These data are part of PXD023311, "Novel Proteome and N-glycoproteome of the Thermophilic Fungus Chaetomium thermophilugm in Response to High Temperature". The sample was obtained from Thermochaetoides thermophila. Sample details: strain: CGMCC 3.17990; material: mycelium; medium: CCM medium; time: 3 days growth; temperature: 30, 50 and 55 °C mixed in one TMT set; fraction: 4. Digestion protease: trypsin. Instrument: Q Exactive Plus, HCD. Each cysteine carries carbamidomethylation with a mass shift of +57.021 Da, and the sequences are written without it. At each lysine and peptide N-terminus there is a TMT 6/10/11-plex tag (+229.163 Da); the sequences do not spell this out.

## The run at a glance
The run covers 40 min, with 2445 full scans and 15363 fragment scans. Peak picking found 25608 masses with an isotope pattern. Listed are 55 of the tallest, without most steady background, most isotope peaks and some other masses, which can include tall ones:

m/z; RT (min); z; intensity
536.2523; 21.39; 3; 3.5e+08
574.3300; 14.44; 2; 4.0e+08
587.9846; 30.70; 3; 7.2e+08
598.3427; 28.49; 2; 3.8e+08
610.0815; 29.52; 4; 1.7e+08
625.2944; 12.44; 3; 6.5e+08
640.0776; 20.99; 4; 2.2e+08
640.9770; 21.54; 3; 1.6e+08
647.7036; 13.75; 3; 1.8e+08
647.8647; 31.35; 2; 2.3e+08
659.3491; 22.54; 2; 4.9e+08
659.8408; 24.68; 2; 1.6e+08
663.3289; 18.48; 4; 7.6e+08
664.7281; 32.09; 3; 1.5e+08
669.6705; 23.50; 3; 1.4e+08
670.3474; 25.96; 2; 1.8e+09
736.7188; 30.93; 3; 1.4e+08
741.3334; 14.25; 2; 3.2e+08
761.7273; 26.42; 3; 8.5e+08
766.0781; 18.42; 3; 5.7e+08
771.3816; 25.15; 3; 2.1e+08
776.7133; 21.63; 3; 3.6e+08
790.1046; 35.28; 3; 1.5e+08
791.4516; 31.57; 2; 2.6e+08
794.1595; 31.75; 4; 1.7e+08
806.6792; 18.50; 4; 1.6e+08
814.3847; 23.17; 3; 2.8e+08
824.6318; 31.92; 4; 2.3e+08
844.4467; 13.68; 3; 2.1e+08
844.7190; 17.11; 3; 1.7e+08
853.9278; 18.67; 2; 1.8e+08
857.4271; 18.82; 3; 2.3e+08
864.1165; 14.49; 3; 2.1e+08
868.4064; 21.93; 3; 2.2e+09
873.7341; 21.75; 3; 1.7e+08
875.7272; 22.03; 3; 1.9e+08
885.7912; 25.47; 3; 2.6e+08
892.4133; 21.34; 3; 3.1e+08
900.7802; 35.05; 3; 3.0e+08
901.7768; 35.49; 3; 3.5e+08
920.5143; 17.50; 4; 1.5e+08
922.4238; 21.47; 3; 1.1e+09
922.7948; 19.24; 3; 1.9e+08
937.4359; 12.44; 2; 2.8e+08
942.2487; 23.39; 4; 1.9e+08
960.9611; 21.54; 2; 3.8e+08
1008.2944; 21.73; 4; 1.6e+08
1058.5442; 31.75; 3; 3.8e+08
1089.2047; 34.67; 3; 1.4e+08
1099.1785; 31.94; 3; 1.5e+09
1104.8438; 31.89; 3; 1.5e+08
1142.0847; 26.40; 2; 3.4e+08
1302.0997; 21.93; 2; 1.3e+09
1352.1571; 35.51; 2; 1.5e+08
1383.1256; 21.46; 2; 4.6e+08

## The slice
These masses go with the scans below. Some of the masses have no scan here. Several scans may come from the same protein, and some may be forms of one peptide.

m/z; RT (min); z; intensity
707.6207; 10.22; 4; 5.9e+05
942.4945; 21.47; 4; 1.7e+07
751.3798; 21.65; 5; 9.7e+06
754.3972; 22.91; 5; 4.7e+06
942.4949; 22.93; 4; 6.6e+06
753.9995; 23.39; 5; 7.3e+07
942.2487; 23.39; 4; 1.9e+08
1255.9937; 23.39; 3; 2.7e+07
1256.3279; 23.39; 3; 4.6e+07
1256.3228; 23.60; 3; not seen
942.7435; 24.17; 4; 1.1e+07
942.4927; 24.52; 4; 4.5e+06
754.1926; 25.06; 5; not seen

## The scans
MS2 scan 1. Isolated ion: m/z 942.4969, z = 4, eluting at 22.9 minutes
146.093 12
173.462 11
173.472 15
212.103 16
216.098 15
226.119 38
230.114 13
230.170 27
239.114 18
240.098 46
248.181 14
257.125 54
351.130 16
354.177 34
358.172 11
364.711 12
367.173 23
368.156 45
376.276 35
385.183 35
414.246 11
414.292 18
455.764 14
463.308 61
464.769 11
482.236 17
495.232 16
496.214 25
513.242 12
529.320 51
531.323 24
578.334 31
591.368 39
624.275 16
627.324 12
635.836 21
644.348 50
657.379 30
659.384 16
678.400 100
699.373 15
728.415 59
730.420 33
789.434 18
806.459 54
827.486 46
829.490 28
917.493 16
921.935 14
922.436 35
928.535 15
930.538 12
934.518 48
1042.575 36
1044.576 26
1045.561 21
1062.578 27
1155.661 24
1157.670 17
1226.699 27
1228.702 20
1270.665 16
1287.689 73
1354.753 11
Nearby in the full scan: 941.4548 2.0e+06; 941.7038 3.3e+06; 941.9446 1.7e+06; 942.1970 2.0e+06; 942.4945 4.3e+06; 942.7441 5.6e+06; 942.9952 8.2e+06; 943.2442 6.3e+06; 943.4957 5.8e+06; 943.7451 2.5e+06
Fragment matches: {"y1": 376.276, "y2": 463.308, "y3": 591.368, "y4": 678.400, "y5": 806.459, "y6": 934.518, "y7": 1062.578, "y9": 1287.689, "y9++": 644.348, "b2": 414.292, "b3": 529.320, "b4": 657.379, "b5": 728.415, "b6": 827.486, "b7": 928.535, "b8": 1042.575, "b9": 1155.661, "b10": 1226.699, "b11": 1354.753, "y5-NH3": 789.434, "y6-NH3": 917.493, "y9-NH3": 1270.665, "y9-NH3++": 635.836, "y10-H2O++": 699.373, "int. QT-H2O": 212.103, "int. TN": 216.098, "int. QP": 226.119, "int. QT": 230.114, "int. QQ": 257.125, "int. QQP": 354.177, "int. QTQ": 358.172, "int. QQQ": 385.183, "int. QQQP": 482.236, "int. QQQQ": 513.242, "cleaved tag": 230.170}
Candidate: LAN[Deamidated]QAVTNLAQTQQQQQQQQPQQQQSQSK (confidence 98%)
From: Uncharacterized protein (CTHT_0035080, G0S6P1, Chaetomium thermophilum)

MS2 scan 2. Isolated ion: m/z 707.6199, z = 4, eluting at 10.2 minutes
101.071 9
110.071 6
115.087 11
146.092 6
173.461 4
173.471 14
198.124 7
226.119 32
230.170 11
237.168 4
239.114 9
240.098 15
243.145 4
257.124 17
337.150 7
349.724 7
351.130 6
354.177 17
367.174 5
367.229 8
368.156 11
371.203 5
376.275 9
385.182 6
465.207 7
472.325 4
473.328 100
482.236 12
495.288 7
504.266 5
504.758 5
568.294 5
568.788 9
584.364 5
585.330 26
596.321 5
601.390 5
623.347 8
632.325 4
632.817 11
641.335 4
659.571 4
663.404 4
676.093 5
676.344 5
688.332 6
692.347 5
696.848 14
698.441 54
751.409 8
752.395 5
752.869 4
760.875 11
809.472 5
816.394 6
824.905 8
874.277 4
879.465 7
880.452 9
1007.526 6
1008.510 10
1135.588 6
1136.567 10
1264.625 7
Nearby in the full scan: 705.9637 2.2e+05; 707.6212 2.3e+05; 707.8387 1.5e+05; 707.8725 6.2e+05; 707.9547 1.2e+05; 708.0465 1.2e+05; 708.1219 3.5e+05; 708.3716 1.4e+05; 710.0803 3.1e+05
Fragment matches: {"y1": 376.275, "y2": 473.328, "y2++": 237.168, "y3": 601.390, "y4": 698.441, "y4++": 349.724, "b1": 367.229, "b2": 495.288, "b3": 623.347, "b4": 751.409, "b5": 879.465, "b6": 1008.510, "b6++": 504.758, "b7": 1136.567, "b7++": 568.788, "b8": 1264.625, "b8++": 632.817, "b9++": 696.848, "b10++": 760.875, "b11++": 824.905, "y3-NH3": 584.364, "y5-NH3": 809.472, "b9-NH3++": 688.332, "b11-NH3++": 816.394, "int. QP-CO": 198.124, "int. QP": 226.119, "int. QQ": 257.124, "int. QQP": 354.177, "int. QQQ": 385.182, "int. QQQP": 482.236, "imm(Q)": 101.071, "imm(H)": 110.071, "cleaved tag": 230.170}
Candidate: HQQQQQ[Deamidated]QQQQQPQQQPQPK (confidence 30%); or HQQQQQQ[Deamidated]QQQQPQQQPQPK (confidence 20%); or HQQQQ[Deamidated]QQQQQQPQQQPQPK (confidence 20%); or HQQQ[Deamidated]QQQQQQQPQQQPQPK (confidence 15%); or another sequence or form (confidence 15%)
Localization is not certain.
From: PHD-type domain-containing protein (CTHT_0034950, G0S6H6, Chaetomium thermophilum)

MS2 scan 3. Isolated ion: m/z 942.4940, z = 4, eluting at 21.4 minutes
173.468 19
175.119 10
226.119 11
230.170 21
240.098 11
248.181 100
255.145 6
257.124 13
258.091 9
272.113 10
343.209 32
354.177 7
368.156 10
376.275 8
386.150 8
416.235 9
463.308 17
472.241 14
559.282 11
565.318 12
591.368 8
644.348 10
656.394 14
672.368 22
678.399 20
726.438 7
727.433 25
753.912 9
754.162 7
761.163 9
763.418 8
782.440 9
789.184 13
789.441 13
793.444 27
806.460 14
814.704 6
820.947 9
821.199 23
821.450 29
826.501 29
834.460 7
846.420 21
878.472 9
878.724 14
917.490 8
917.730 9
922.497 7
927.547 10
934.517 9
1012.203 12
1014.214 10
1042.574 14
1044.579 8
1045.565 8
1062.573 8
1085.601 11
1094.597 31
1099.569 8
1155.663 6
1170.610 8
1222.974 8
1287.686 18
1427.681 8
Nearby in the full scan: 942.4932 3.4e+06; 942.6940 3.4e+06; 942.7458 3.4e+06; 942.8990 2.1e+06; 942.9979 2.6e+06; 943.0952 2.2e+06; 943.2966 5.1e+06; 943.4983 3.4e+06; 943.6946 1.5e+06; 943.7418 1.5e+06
The same precursor as scan 1. A modification may sit on another residue here, which would move the fragments between the two sites. Recurring here: that scan's y2, y3, y4, y5, y6, y7, y9 and y9++.
Fragment matches: {"y1": 376.275, "y2": 463.308, "y3": 591.368, "y4": 678.399, "y5": 806.460, "y6": 934.517, "y7": 1062.573, "y9": 1287.686, "y9++": 644.348, "b4": 656.394, "b5": 727.433, "b6": 826.501, "b7": 927.547, "b8": 1042.574, "b9": 1155.663, "y6-NH3": 917.490, "int. QQP": 354.177, "cleaved tag": 230.170}
Candidate: LANQAVTN[Deamidated]LAQTQQQQQQQQPQQQQSQSK (confidence 98%)
From: Uncharacterized protein (CTHT_0035080, G0S6P1, Chaetomium thermophilum)

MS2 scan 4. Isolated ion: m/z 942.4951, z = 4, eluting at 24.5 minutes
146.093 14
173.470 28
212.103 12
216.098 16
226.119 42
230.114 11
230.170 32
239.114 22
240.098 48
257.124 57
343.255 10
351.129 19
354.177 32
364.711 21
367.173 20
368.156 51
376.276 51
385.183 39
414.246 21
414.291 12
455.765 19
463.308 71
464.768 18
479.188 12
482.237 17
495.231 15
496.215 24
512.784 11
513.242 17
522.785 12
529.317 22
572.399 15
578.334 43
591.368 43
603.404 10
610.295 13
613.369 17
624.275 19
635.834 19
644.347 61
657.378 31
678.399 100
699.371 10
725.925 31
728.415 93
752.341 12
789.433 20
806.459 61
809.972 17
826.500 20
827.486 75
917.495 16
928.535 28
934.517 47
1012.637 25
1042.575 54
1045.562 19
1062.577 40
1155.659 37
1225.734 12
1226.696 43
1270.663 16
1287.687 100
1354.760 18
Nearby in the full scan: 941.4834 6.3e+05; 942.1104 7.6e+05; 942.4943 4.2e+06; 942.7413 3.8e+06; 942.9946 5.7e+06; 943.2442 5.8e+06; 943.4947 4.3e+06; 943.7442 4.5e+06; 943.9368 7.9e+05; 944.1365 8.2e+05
Same precursor as scan 3, but 3 min later. A modification may sit on another residue here, which would move the fragments between the two sites. Recurring here: scan 3's y2, y3, y4, y5, y6, y7, y9 and y9++.
Fragment matches: {"y1": 376.276, "y2": 463.308, "y3": 591.368, "y4": 678.399, "y5": 806.459, "y6": 934.517, "y7": 1062.577, "y9": 1287.687, "y9++": 644.347, "b1": 343.255, "b2": 414.291, "b3": 529.317, "b4": 657.378, "b5": 728.415, "b6": 827.486, "b7": 928.535, "b8": 1042.575, "b9": 1155.659, "b10": 1226.696, "b11": 1354.760, "y5-NH3": 789.433, "y6-NH3": 917.495, "y7-H2O++": 522.785, "y9-NH3": 1270.663, "y9-NH3++": 635.834, "y10-H2O++": 699.371, "int. QT-H2O": 212.103, "int. TN": 216.098, "int. QP": 226.119, "int. QT": 230.114, "int. QQ": 257.124, "int. QQP": 354.177, "int. QQQ": 385.183, "int. QQQP": 482.237, "int. QQQQ": 513.242, "int. PQQQQ": 610.295, "cleaved tag": 230.170}
Candidate: LAN[Deamidated]QAVTNLAQTQQQQQQQQPQQQQSQSK (confidence 98%)
From: Uncharacterized protein (CTHT_0035080, G0S6P1, Chaetomium thermophilum)

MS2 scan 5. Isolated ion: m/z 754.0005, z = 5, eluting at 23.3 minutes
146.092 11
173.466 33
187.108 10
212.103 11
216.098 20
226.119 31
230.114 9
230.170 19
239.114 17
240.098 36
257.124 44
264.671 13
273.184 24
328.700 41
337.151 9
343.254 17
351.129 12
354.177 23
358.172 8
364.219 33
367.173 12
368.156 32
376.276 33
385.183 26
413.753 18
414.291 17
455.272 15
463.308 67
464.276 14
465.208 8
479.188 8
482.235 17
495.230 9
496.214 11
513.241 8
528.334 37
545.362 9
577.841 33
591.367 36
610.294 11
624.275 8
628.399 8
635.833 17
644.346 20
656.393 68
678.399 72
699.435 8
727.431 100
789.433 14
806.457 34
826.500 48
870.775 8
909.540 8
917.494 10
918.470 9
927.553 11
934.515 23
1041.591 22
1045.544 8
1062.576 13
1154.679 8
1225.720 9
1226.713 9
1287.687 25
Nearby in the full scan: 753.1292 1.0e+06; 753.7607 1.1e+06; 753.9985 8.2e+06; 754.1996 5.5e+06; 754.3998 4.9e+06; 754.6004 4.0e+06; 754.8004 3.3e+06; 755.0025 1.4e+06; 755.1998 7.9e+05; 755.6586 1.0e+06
Compared with scan 3, the neutral mass is about 0.98 Da lighter. The peaks in common include scan 3's y2, y3, y4, y5, y6, y7, y9 and y9++. Shifted by that mass: that scan's b8 to 1041.591, b9 to 1154.679.
Fragment matches: {"y1": 376.276, "y2": 463.308, "y3": 591.367, "y4": 678.399, "y5": 806.457, "y6": 934.515, "y7": 1062.576, "y9": 1287.687, "y9++": 644.346, "b1": 343.254, "b2": 414.291, "b3": 528.334, "b4": 656.393, "b5": 727.431, "b6": 826.500, "b7": 927.553, "b8": 1041.591, "b9": 1154.679, "b10": 1225.720, "y5-NH3": 789.433, "y6-NH3": 917.494, "y7-NH3": 1045.544, "y9-NH3++": 635.833, "b7-H2O": 909.540, "a4": 628.399, "a5": 699.435, "int. QT-H2O": 212.103, "int. TN": 216.098, "int. QP": 226.119, "int. QT": 230.114, "int. QQ": 257.124, "int. QQP": 354.177, "int. QTQ": 358.172, "int. QQQ": 385.183, "int. QQQP": 482.235, "int. QQQQ": 513.241, "int. PQQQQ": 610.294, "cleaved tag": 230.170, "b10 13C": 1226.713}
Candidate: LANQAVTNLAQTQQQQQQQQPQQQQSQSK (confidence 99%)
From: Uncharacterized protein (CTHT_0035080, G0S6P1, Chaetomium thermophilum)

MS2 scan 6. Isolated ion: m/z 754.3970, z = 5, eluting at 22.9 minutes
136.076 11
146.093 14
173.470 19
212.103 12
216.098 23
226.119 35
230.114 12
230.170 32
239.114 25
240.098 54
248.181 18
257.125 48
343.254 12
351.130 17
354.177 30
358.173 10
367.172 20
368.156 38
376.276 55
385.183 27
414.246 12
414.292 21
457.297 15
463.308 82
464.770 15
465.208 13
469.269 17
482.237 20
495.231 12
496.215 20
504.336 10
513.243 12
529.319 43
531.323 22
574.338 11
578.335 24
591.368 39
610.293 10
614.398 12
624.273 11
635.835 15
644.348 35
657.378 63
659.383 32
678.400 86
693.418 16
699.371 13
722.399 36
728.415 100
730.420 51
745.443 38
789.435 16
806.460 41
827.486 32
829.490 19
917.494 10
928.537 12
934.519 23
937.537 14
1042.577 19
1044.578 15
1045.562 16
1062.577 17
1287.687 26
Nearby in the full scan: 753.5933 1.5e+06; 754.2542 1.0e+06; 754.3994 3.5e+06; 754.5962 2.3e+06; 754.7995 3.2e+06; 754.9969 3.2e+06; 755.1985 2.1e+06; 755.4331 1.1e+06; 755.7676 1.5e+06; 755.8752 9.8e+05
Fragment matches: {"y1": 376.276, "y2": 463.308, "y3": 591.368, "y4": 678.400, "y5": 806.460, "y6": 934.519, "y7": 1062.577, "y9": 1287.687, "y9++": 644.348, "b1": 343.254, "b2": 414.292, "b3": 529.319, "b4": 657.378, "b5": 728.415, "b6": 827.486, "b7": 928.537, "b8": 1042.577, "y3-NH3": 574.338, "y5-NH3": 789.435, "y6-NH3": 917.494, "y9-NH3++": 635.835, "y10-H2O++": 699.371, "int. QT-H2O": 212.103, "int. TN": 216.098, "int. QP": 226.119, "int. QT": 230.114, "int. QQ": 257.125, "int. QQP": 354.177, "int. QTQ": 358.173, "int. QQQ": 385.183, "int. QQQP": 482.237, "int. QQQQ": 513.243, "int. PQQQQ": 610.293, "cleaved tag": 230.170}
Candidate: LAN[Deamidated]QAVTNLAQTQQQQQQQQPQQQQSQSK picked at isotope +1 (confidence 75%); or another sequence or form (confidence 25%)
From: Uncharacterized protein (CTHT_0035080, G0S6P1, Chaetomium thermophilum), if the peptide is right

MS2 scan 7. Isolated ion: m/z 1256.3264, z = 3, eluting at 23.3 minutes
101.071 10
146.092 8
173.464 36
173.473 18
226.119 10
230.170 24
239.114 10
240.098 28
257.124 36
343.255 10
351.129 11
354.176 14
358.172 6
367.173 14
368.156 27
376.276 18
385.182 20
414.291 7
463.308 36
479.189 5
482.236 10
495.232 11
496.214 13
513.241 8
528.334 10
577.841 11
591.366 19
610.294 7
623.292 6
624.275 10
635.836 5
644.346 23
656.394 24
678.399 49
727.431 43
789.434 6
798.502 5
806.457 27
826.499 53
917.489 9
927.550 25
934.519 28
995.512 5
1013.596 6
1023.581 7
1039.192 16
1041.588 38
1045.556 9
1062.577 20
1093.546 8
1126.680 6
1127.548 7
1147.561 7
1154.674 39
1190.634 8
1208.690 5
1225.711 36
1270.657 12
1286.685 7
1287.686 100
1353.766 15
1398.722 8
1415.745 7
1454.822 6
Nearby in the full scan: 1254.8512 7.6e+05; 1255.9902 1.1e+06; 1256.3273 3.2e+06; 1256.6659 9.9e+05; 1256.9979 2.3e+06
Fragment matches: {"y1": 376.276, "y2": 463.308, "y3": 591.366, "y4": 678.399, "y5": 806.457, "y6": 934.519, "y7": 1062.577, "y8": 1190.634, "y9": 1287.686, "y9++": 644.346, "y10": 1415.745, "b1": 343.255, "b2": 414.291, "b3": 528.334, "b4": 656.394, "b5": 727.431, "b6": 826.499, "b7": 927.550, "b8": 1041.588, "b9": 1154.674, "b10": 1225.711, "b11": 1353.766, "b12": 1454.822, "y5-NH3": 789.434, "y6-NH3": 917.489, "y7-NH3": 1045.556, "y9-NH3": 1270.657, "y9-NH3++": 635.836, "y10-NH3": 1398.722, "b8-H2O": 1023.581, "b10-NH3": 1208.690, "a6": 798.502, "a8": 1013.596, "a9": 1126.680, "int. QP": 226.119, "int. QQ": 257.124, "int. QQP": 354.176, "int. QTQ": 358.172, "int. QQQ": 385.182, "int. QQQP": 482.236, "int. QQQQ": 513.241, "int. PQQQQ": 610.294, "imm(Q)": 101.071, "cleaved tag": 230.170}
Candidate: LANQAVTNLAQTQQQQQQQQPQQQQSQSK picked at isotope +1 (confidence 80%); or another sequence or form (confidence 20%)
From: Uncharacterized protein (CTHT_0035080, G0S6P1, Chaetomium thermophilum), if the peptide is right

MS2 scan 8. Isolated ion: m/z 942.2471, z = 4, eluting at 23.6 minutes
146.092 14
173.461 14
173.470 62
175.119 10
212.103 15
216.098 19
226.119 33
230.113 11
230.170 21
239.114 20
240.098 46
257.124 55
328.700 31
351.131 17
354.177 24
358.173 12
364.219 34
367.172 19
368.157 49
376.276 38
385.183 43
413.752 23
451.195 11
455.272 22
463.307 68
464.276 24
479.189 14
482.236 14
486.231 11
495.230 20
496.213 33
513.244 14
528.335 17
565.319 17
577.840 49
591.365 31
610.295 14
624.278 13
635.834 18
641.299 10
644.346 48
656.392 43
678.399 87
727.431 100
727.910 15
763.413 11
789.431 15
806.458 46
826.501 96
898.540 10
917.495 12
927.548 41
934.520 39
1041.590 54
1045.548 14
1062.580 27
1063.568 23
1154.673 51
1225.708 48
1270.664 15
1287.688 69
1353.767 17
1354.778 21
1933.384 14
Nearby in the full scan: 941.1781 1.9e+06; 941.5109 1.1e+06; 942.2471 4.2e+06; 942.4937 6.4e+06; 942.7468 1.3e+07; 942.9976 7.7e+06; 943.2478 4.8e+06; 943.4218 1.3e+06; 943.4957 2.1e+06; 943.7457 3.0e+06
Same neutral mass as scan 5, in a different charge state and at about the same time. The peaks in common include scan 5's y2, y3, y4, y5, y6, y7, y9 and y9++.
Fragment matches: {"y1": 376.276, "y2": 463.307, "y3": 591.365, "y4": 678.399, "y5": 806.458, "y6": 934.520, "y7": 1062.580, "y9": 1287.688, "y9++": 644.346, "b3": 528.335, "b4": 656.392, "b5": 727.431, "b6": 826.501, "b7": 927.548, "b8": 1041.590, "b9": 1154.673, "b10": 1225.708, "b11": 1353.767, "y5-NH3": 789.431, "y6-NH3": 917.495, "y7-NH3": 1045.548, "y9-NH3": 1270.664, "y9-NH3++": 635.834, "int. QT-H2O": 212.103, "int. TN": 216.098, "int. QP": 226.119, "int. QT": 230.113, "int. QQ": 257.124, "int. QQP": 354.177, "int. QTQ": 358.173, "int. QQQ": 385.183, "int. QQQP": 482.236, "int. QTQQ": 486.231, "int. QQQQ": 513.244, "int. PQQQQ": 610.295, "cleaved tag": 230.170, "b11 13C": 1354.778}
Candidate: LANQAVTNLAQTQQQQQQQQPQQQQSQSK (confidence 99%)
From: Uncharacterized protein (CTHT_0035080, G0S6P1, Chaetomium thermophilum)

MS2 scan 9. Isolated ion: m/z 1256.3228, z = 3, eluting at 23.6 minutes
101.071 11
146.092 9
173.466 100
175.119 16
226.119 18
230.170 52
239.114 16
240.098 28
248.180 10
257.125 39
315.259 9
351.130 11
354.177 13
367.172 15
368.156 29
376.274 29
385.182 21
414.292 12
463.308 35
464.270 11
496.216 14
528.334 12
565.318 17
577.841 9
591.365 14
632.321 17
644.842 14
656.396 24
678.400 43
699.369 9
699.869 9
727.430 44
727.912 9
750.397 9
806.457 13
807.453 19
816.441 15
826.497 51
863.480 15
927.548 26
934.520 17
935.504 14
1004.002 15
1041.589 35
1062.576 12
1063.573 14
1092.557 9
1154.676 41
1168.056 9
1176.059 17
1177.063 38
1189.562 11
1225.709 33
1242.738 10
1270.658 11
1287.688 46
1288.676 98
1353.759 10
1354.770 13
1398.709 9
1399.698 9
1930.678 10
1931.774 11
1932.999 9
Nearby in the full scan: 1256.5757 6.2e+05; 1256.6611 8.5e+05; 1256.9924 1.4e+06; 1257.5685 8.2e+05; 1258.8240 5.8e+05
Fragment matches: {"y1": 376.274, "y2": 463.308, "y3": 591.365, "y4": 678.400, "y5": 806.457, "y6": 934.520, "y7": 1062.576, "y9": 1287.688, "y16++": 1092.557, "b2": 414.292, "b3": 528.334, "b4": 656.396, "b5": 727.430, "b6": 826.497, "b7": 927.548, "b8": 1041.589, "b9": 1154.676, "b10": 1225.709, "b11": 1353.759, "y9-NH3": 1270.658, "y10-NH3": 1398.709, "y10-H2O++": 699.369, "y10-NH3++": 699.869, "a1": 315.259, "int. QP": 226.119, "int. QQ": 257.125, "int. QQP": 354.177, "int. QQQ": 385.182, "imm(Q)": 101.071, "cleaved tag": 230.170, "y7 13C": 1063.573, "b11 13C": 1354.770}
Candidate: LANQAVTNLAQTQQQQQQQQPQQQQSQSK picked at isotope +1 (confidence 25%); or LANQAVTNLAQTQQQQQQQQPQ[Deamidated]QQQSQSK (confidence 25%); or LANQAVTNLAQTQQQQQQQQPQQ[Deamidated]QQSQSK (confidence 5%); or LANQAVTNLAQTQQQQQQQQPQQQ[Deamidated]QSQSK (confidence 5%); or another sequence or form (confidence 40%)
From: Uncharacterized protein (CTHT_0035080, G0S6P1, Chaetomium thermophilum), if the peptide is right

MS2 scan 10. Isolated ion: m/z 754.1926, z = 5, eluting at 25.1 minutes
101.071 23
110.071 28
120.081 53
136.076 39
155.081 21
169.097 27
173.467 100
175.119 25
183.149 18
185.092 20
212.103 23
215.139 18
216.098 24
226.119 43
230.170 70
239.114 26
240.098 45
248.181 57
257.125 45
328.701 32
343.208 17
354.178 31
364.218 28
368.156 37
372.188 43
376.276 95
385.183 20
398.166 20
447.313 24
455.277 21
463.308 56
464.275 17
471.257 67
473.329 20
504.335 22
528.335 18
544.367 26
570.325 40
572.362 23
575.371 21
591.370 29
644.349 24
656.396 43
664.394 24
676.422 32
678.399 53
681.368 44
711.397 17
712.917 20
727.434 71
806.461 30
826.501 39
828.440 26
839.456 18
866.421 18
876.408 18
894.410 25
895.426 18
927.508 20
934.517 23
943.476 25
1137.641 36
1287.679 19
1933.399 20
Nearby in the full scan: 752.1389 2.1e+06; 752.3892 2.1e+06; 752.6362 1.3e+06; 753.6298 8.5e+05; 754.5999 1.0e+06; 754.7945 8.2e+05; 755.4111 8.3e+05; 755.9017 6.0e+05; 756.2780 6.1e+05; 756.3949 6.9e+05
Fragment matches: {"y1": 376.276, "y2": 463.308, "y3": 591.370, "y4": 678.399, "y5": 806.461, "y6": 934.517, "y9": 1287.679, "y9++": 644.349, "b3": 528.335, "b4": 656.396, "b5": 727.434, "b6": 826.501, "b9-H2O": 1137.641, "int. QQP": 354.178, "int. QQQ": 385.183, "imm(Q)": 101.071, "cleaved tag": 230.170}
Candidate: LANQAVTN[Deamidated]LAQTQQQQQQQQPQQQQSQSK (confidence 20%); or LANQAVTNLAQTQQQQQQQQPQQQQSQSK picked at isotope +1 (confidence 10%); or LANQAVTNLAQ[Deamidated]TQQQQQQQQPQQQQSQSK (confidence 5%); or LANQAVTNLAQTQ[Deamidated]QQQQQQQPQQQQSQSK (confidence 5%); or another sequence or form (confidence 60%)
Deamidation and a 13C precursor both add about 1 Da.
From: Uncharacterized protein (CTHT_0035080, G0S6P1, Chaetomium thermophilum), if the peptide is right

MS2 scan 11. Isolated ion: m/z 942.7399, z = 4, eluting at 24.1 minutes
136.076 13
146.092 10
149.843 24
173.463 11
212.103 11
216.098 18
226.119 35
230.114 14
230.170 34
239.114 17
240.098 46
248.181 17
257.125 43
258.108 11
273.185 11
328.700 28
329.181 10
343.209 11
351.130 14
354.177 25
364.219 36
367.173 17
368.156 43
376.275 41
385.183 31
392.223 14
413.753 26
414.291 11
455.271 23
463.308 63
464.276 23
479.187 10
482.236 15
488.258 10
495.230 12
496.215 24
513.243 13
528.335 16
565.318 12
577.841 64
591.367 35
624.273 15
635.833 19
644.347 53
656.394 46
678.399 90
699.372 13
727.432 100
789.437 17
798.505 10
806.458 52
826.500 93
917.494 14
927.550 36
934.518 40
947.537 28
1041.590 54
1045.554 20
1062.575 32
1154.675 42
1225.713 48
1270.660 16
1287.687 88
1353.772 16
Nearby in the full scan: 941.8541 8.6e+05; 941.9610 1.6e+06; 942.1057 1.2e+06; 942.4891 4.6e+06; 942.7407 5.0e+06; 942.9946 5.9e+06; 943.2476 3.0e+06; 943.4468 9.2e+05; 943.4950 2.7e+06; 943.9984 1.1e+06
Fragment matches: {"y1": 376.275, "y2": 463.308, "y3": 591.367, "y4": 678.399, "y5": 806.458, "y6": 934.518, "y7": 1062.575, "y9": 1287.687, "y9++": 644.347, "b2": 414.291, "b3": 528.335, "b4": 656.394, "b5": 727.432, "b6": 826.500, "b7": 927.550, "b8": 1041.590, "b9": 1154.675, "b10": 1225.713, "b11": 1353.772, "y5-NH3": 789.437, "y6-NH3": 917.494, "y7-NH3": 1045.554, "y9-NH3": 1270.660, "y9-NH3++": 635.833, "y10-H2O++": 699.372, "a6": 798.505, "int. QT-H2O": 212.103, "int. TN": 216.098, "int. QP": 226.119, "int. QT": 230.114, "int. QQ": 257.125, "int. QQ[Deamidated]": 258.108, "int. TNL": 329.181, "int. QQP": 354.177, "int. QQQ": 385.183, "int. QQQP": 482.236, "int. QQQQ": 513.243, "cleaved tag": 230.170}
Candidate: LANQAVTNLAQTQQQ[Deamidated]QQQQQPQQQQSQSK picked at isotope +1 (confidence 20%); or LANQAVTNLAQTQ[Deamidated]QQQQQQQPQQQQSQSK picked at isotope +1 (confidence 20%); or another sequence or form (confidence 60%)
From: Uncharacterized protein (CTHT_0035080, G0S6P1, Chaetomium thermophilum), if the peptide is right

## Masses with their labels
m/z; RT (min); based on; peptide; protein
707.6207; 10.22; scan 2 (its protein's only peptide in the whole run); HQQQQQ[Deamidated]QQQQQPQQQPQPK (site uncertain); PHD-type domain-containing protein (G0S6H6) (rests on one peptide)
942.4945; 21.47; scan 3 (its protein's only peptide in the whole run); LANQAVTN[Deamidated]LAQTQQQQQQQQPQQQQSQSK; Uncharacterized protein (G0S6P1) (rests on one peptide)
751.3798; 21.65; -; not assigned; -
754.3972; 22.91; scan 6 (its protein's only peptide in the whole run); LAN[Deamidated]QAVTNLAQTQQQQQQQQPQQQQSQSK picked at isotope +1 (uncertain); Uncharacterized protein (G0S6P1), if the peptide is right (rests on one peptide)
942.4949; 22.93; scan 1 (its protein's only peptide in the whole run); LAN[Deamidated]QAVTNLAQTQQQQQQQQPQQQQSQSK; Uncharacterized protein (G0S6P1) (rests on one peptide)
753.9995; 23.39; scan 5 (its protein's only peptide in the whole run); LANQAVTNLAQTQQQQQQQQPQQQQSQSK; Uncharacterized protein (G0S6P1) (rests on one peptide)
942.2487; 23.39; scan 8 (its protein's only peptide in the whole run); LANQAVTNLAQTQQQQQQQQPQQQQSQSK; Uncharacterized protein (G0S6P1) (rests on one peptide)
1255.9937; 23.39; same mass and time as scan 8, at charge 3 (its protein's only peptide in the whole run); LANQAVTNLAQTQQQQQQQQPQQQQSQSK; Uncharacterized protein (G0S6P1) (rests on one peptide)
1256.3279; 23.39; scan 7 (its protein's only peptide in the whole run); LANQAVTNLAQTQQQQQQQQPQQQQSQSK picked at isotope +1 (uncertain); Uncharacterized protein (G0S6P1), if the peptide is right (rests on one peptide)
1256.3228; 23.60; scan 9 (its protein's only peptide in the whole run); LANQAVTNLAQTQQQQQQQQPQQQQSQSK picked at isotope +1 (only a guess); Uncharacterized protein (G0S6P1), if the peptide is right (rests on one peptide)
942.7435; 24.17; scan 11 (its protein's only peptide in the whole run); LANQAVTNLAQTQQQ[Deamidated]QQQQQPQQQQSQSK picked at isotope +1 (only a guess); Uncharacterized protein (G0S6P1), if the peptide is right (rests on one peptide)
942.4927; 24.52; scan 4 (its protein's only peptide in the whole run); LAN[Deamidated]QAVTNLAQTQQQQQQQQPQQQQSQSK; Uncharacterized protein (G0S6P1) (rests on one peptide)
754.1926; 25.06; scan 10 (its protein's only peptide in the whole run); LANQAVTN[Deamidated]LAQTQQQQQQQQPQQQQSQSK (only a guess); Uncharacterized protein (G0S6P1), if the peptide is right (rests on one peptide)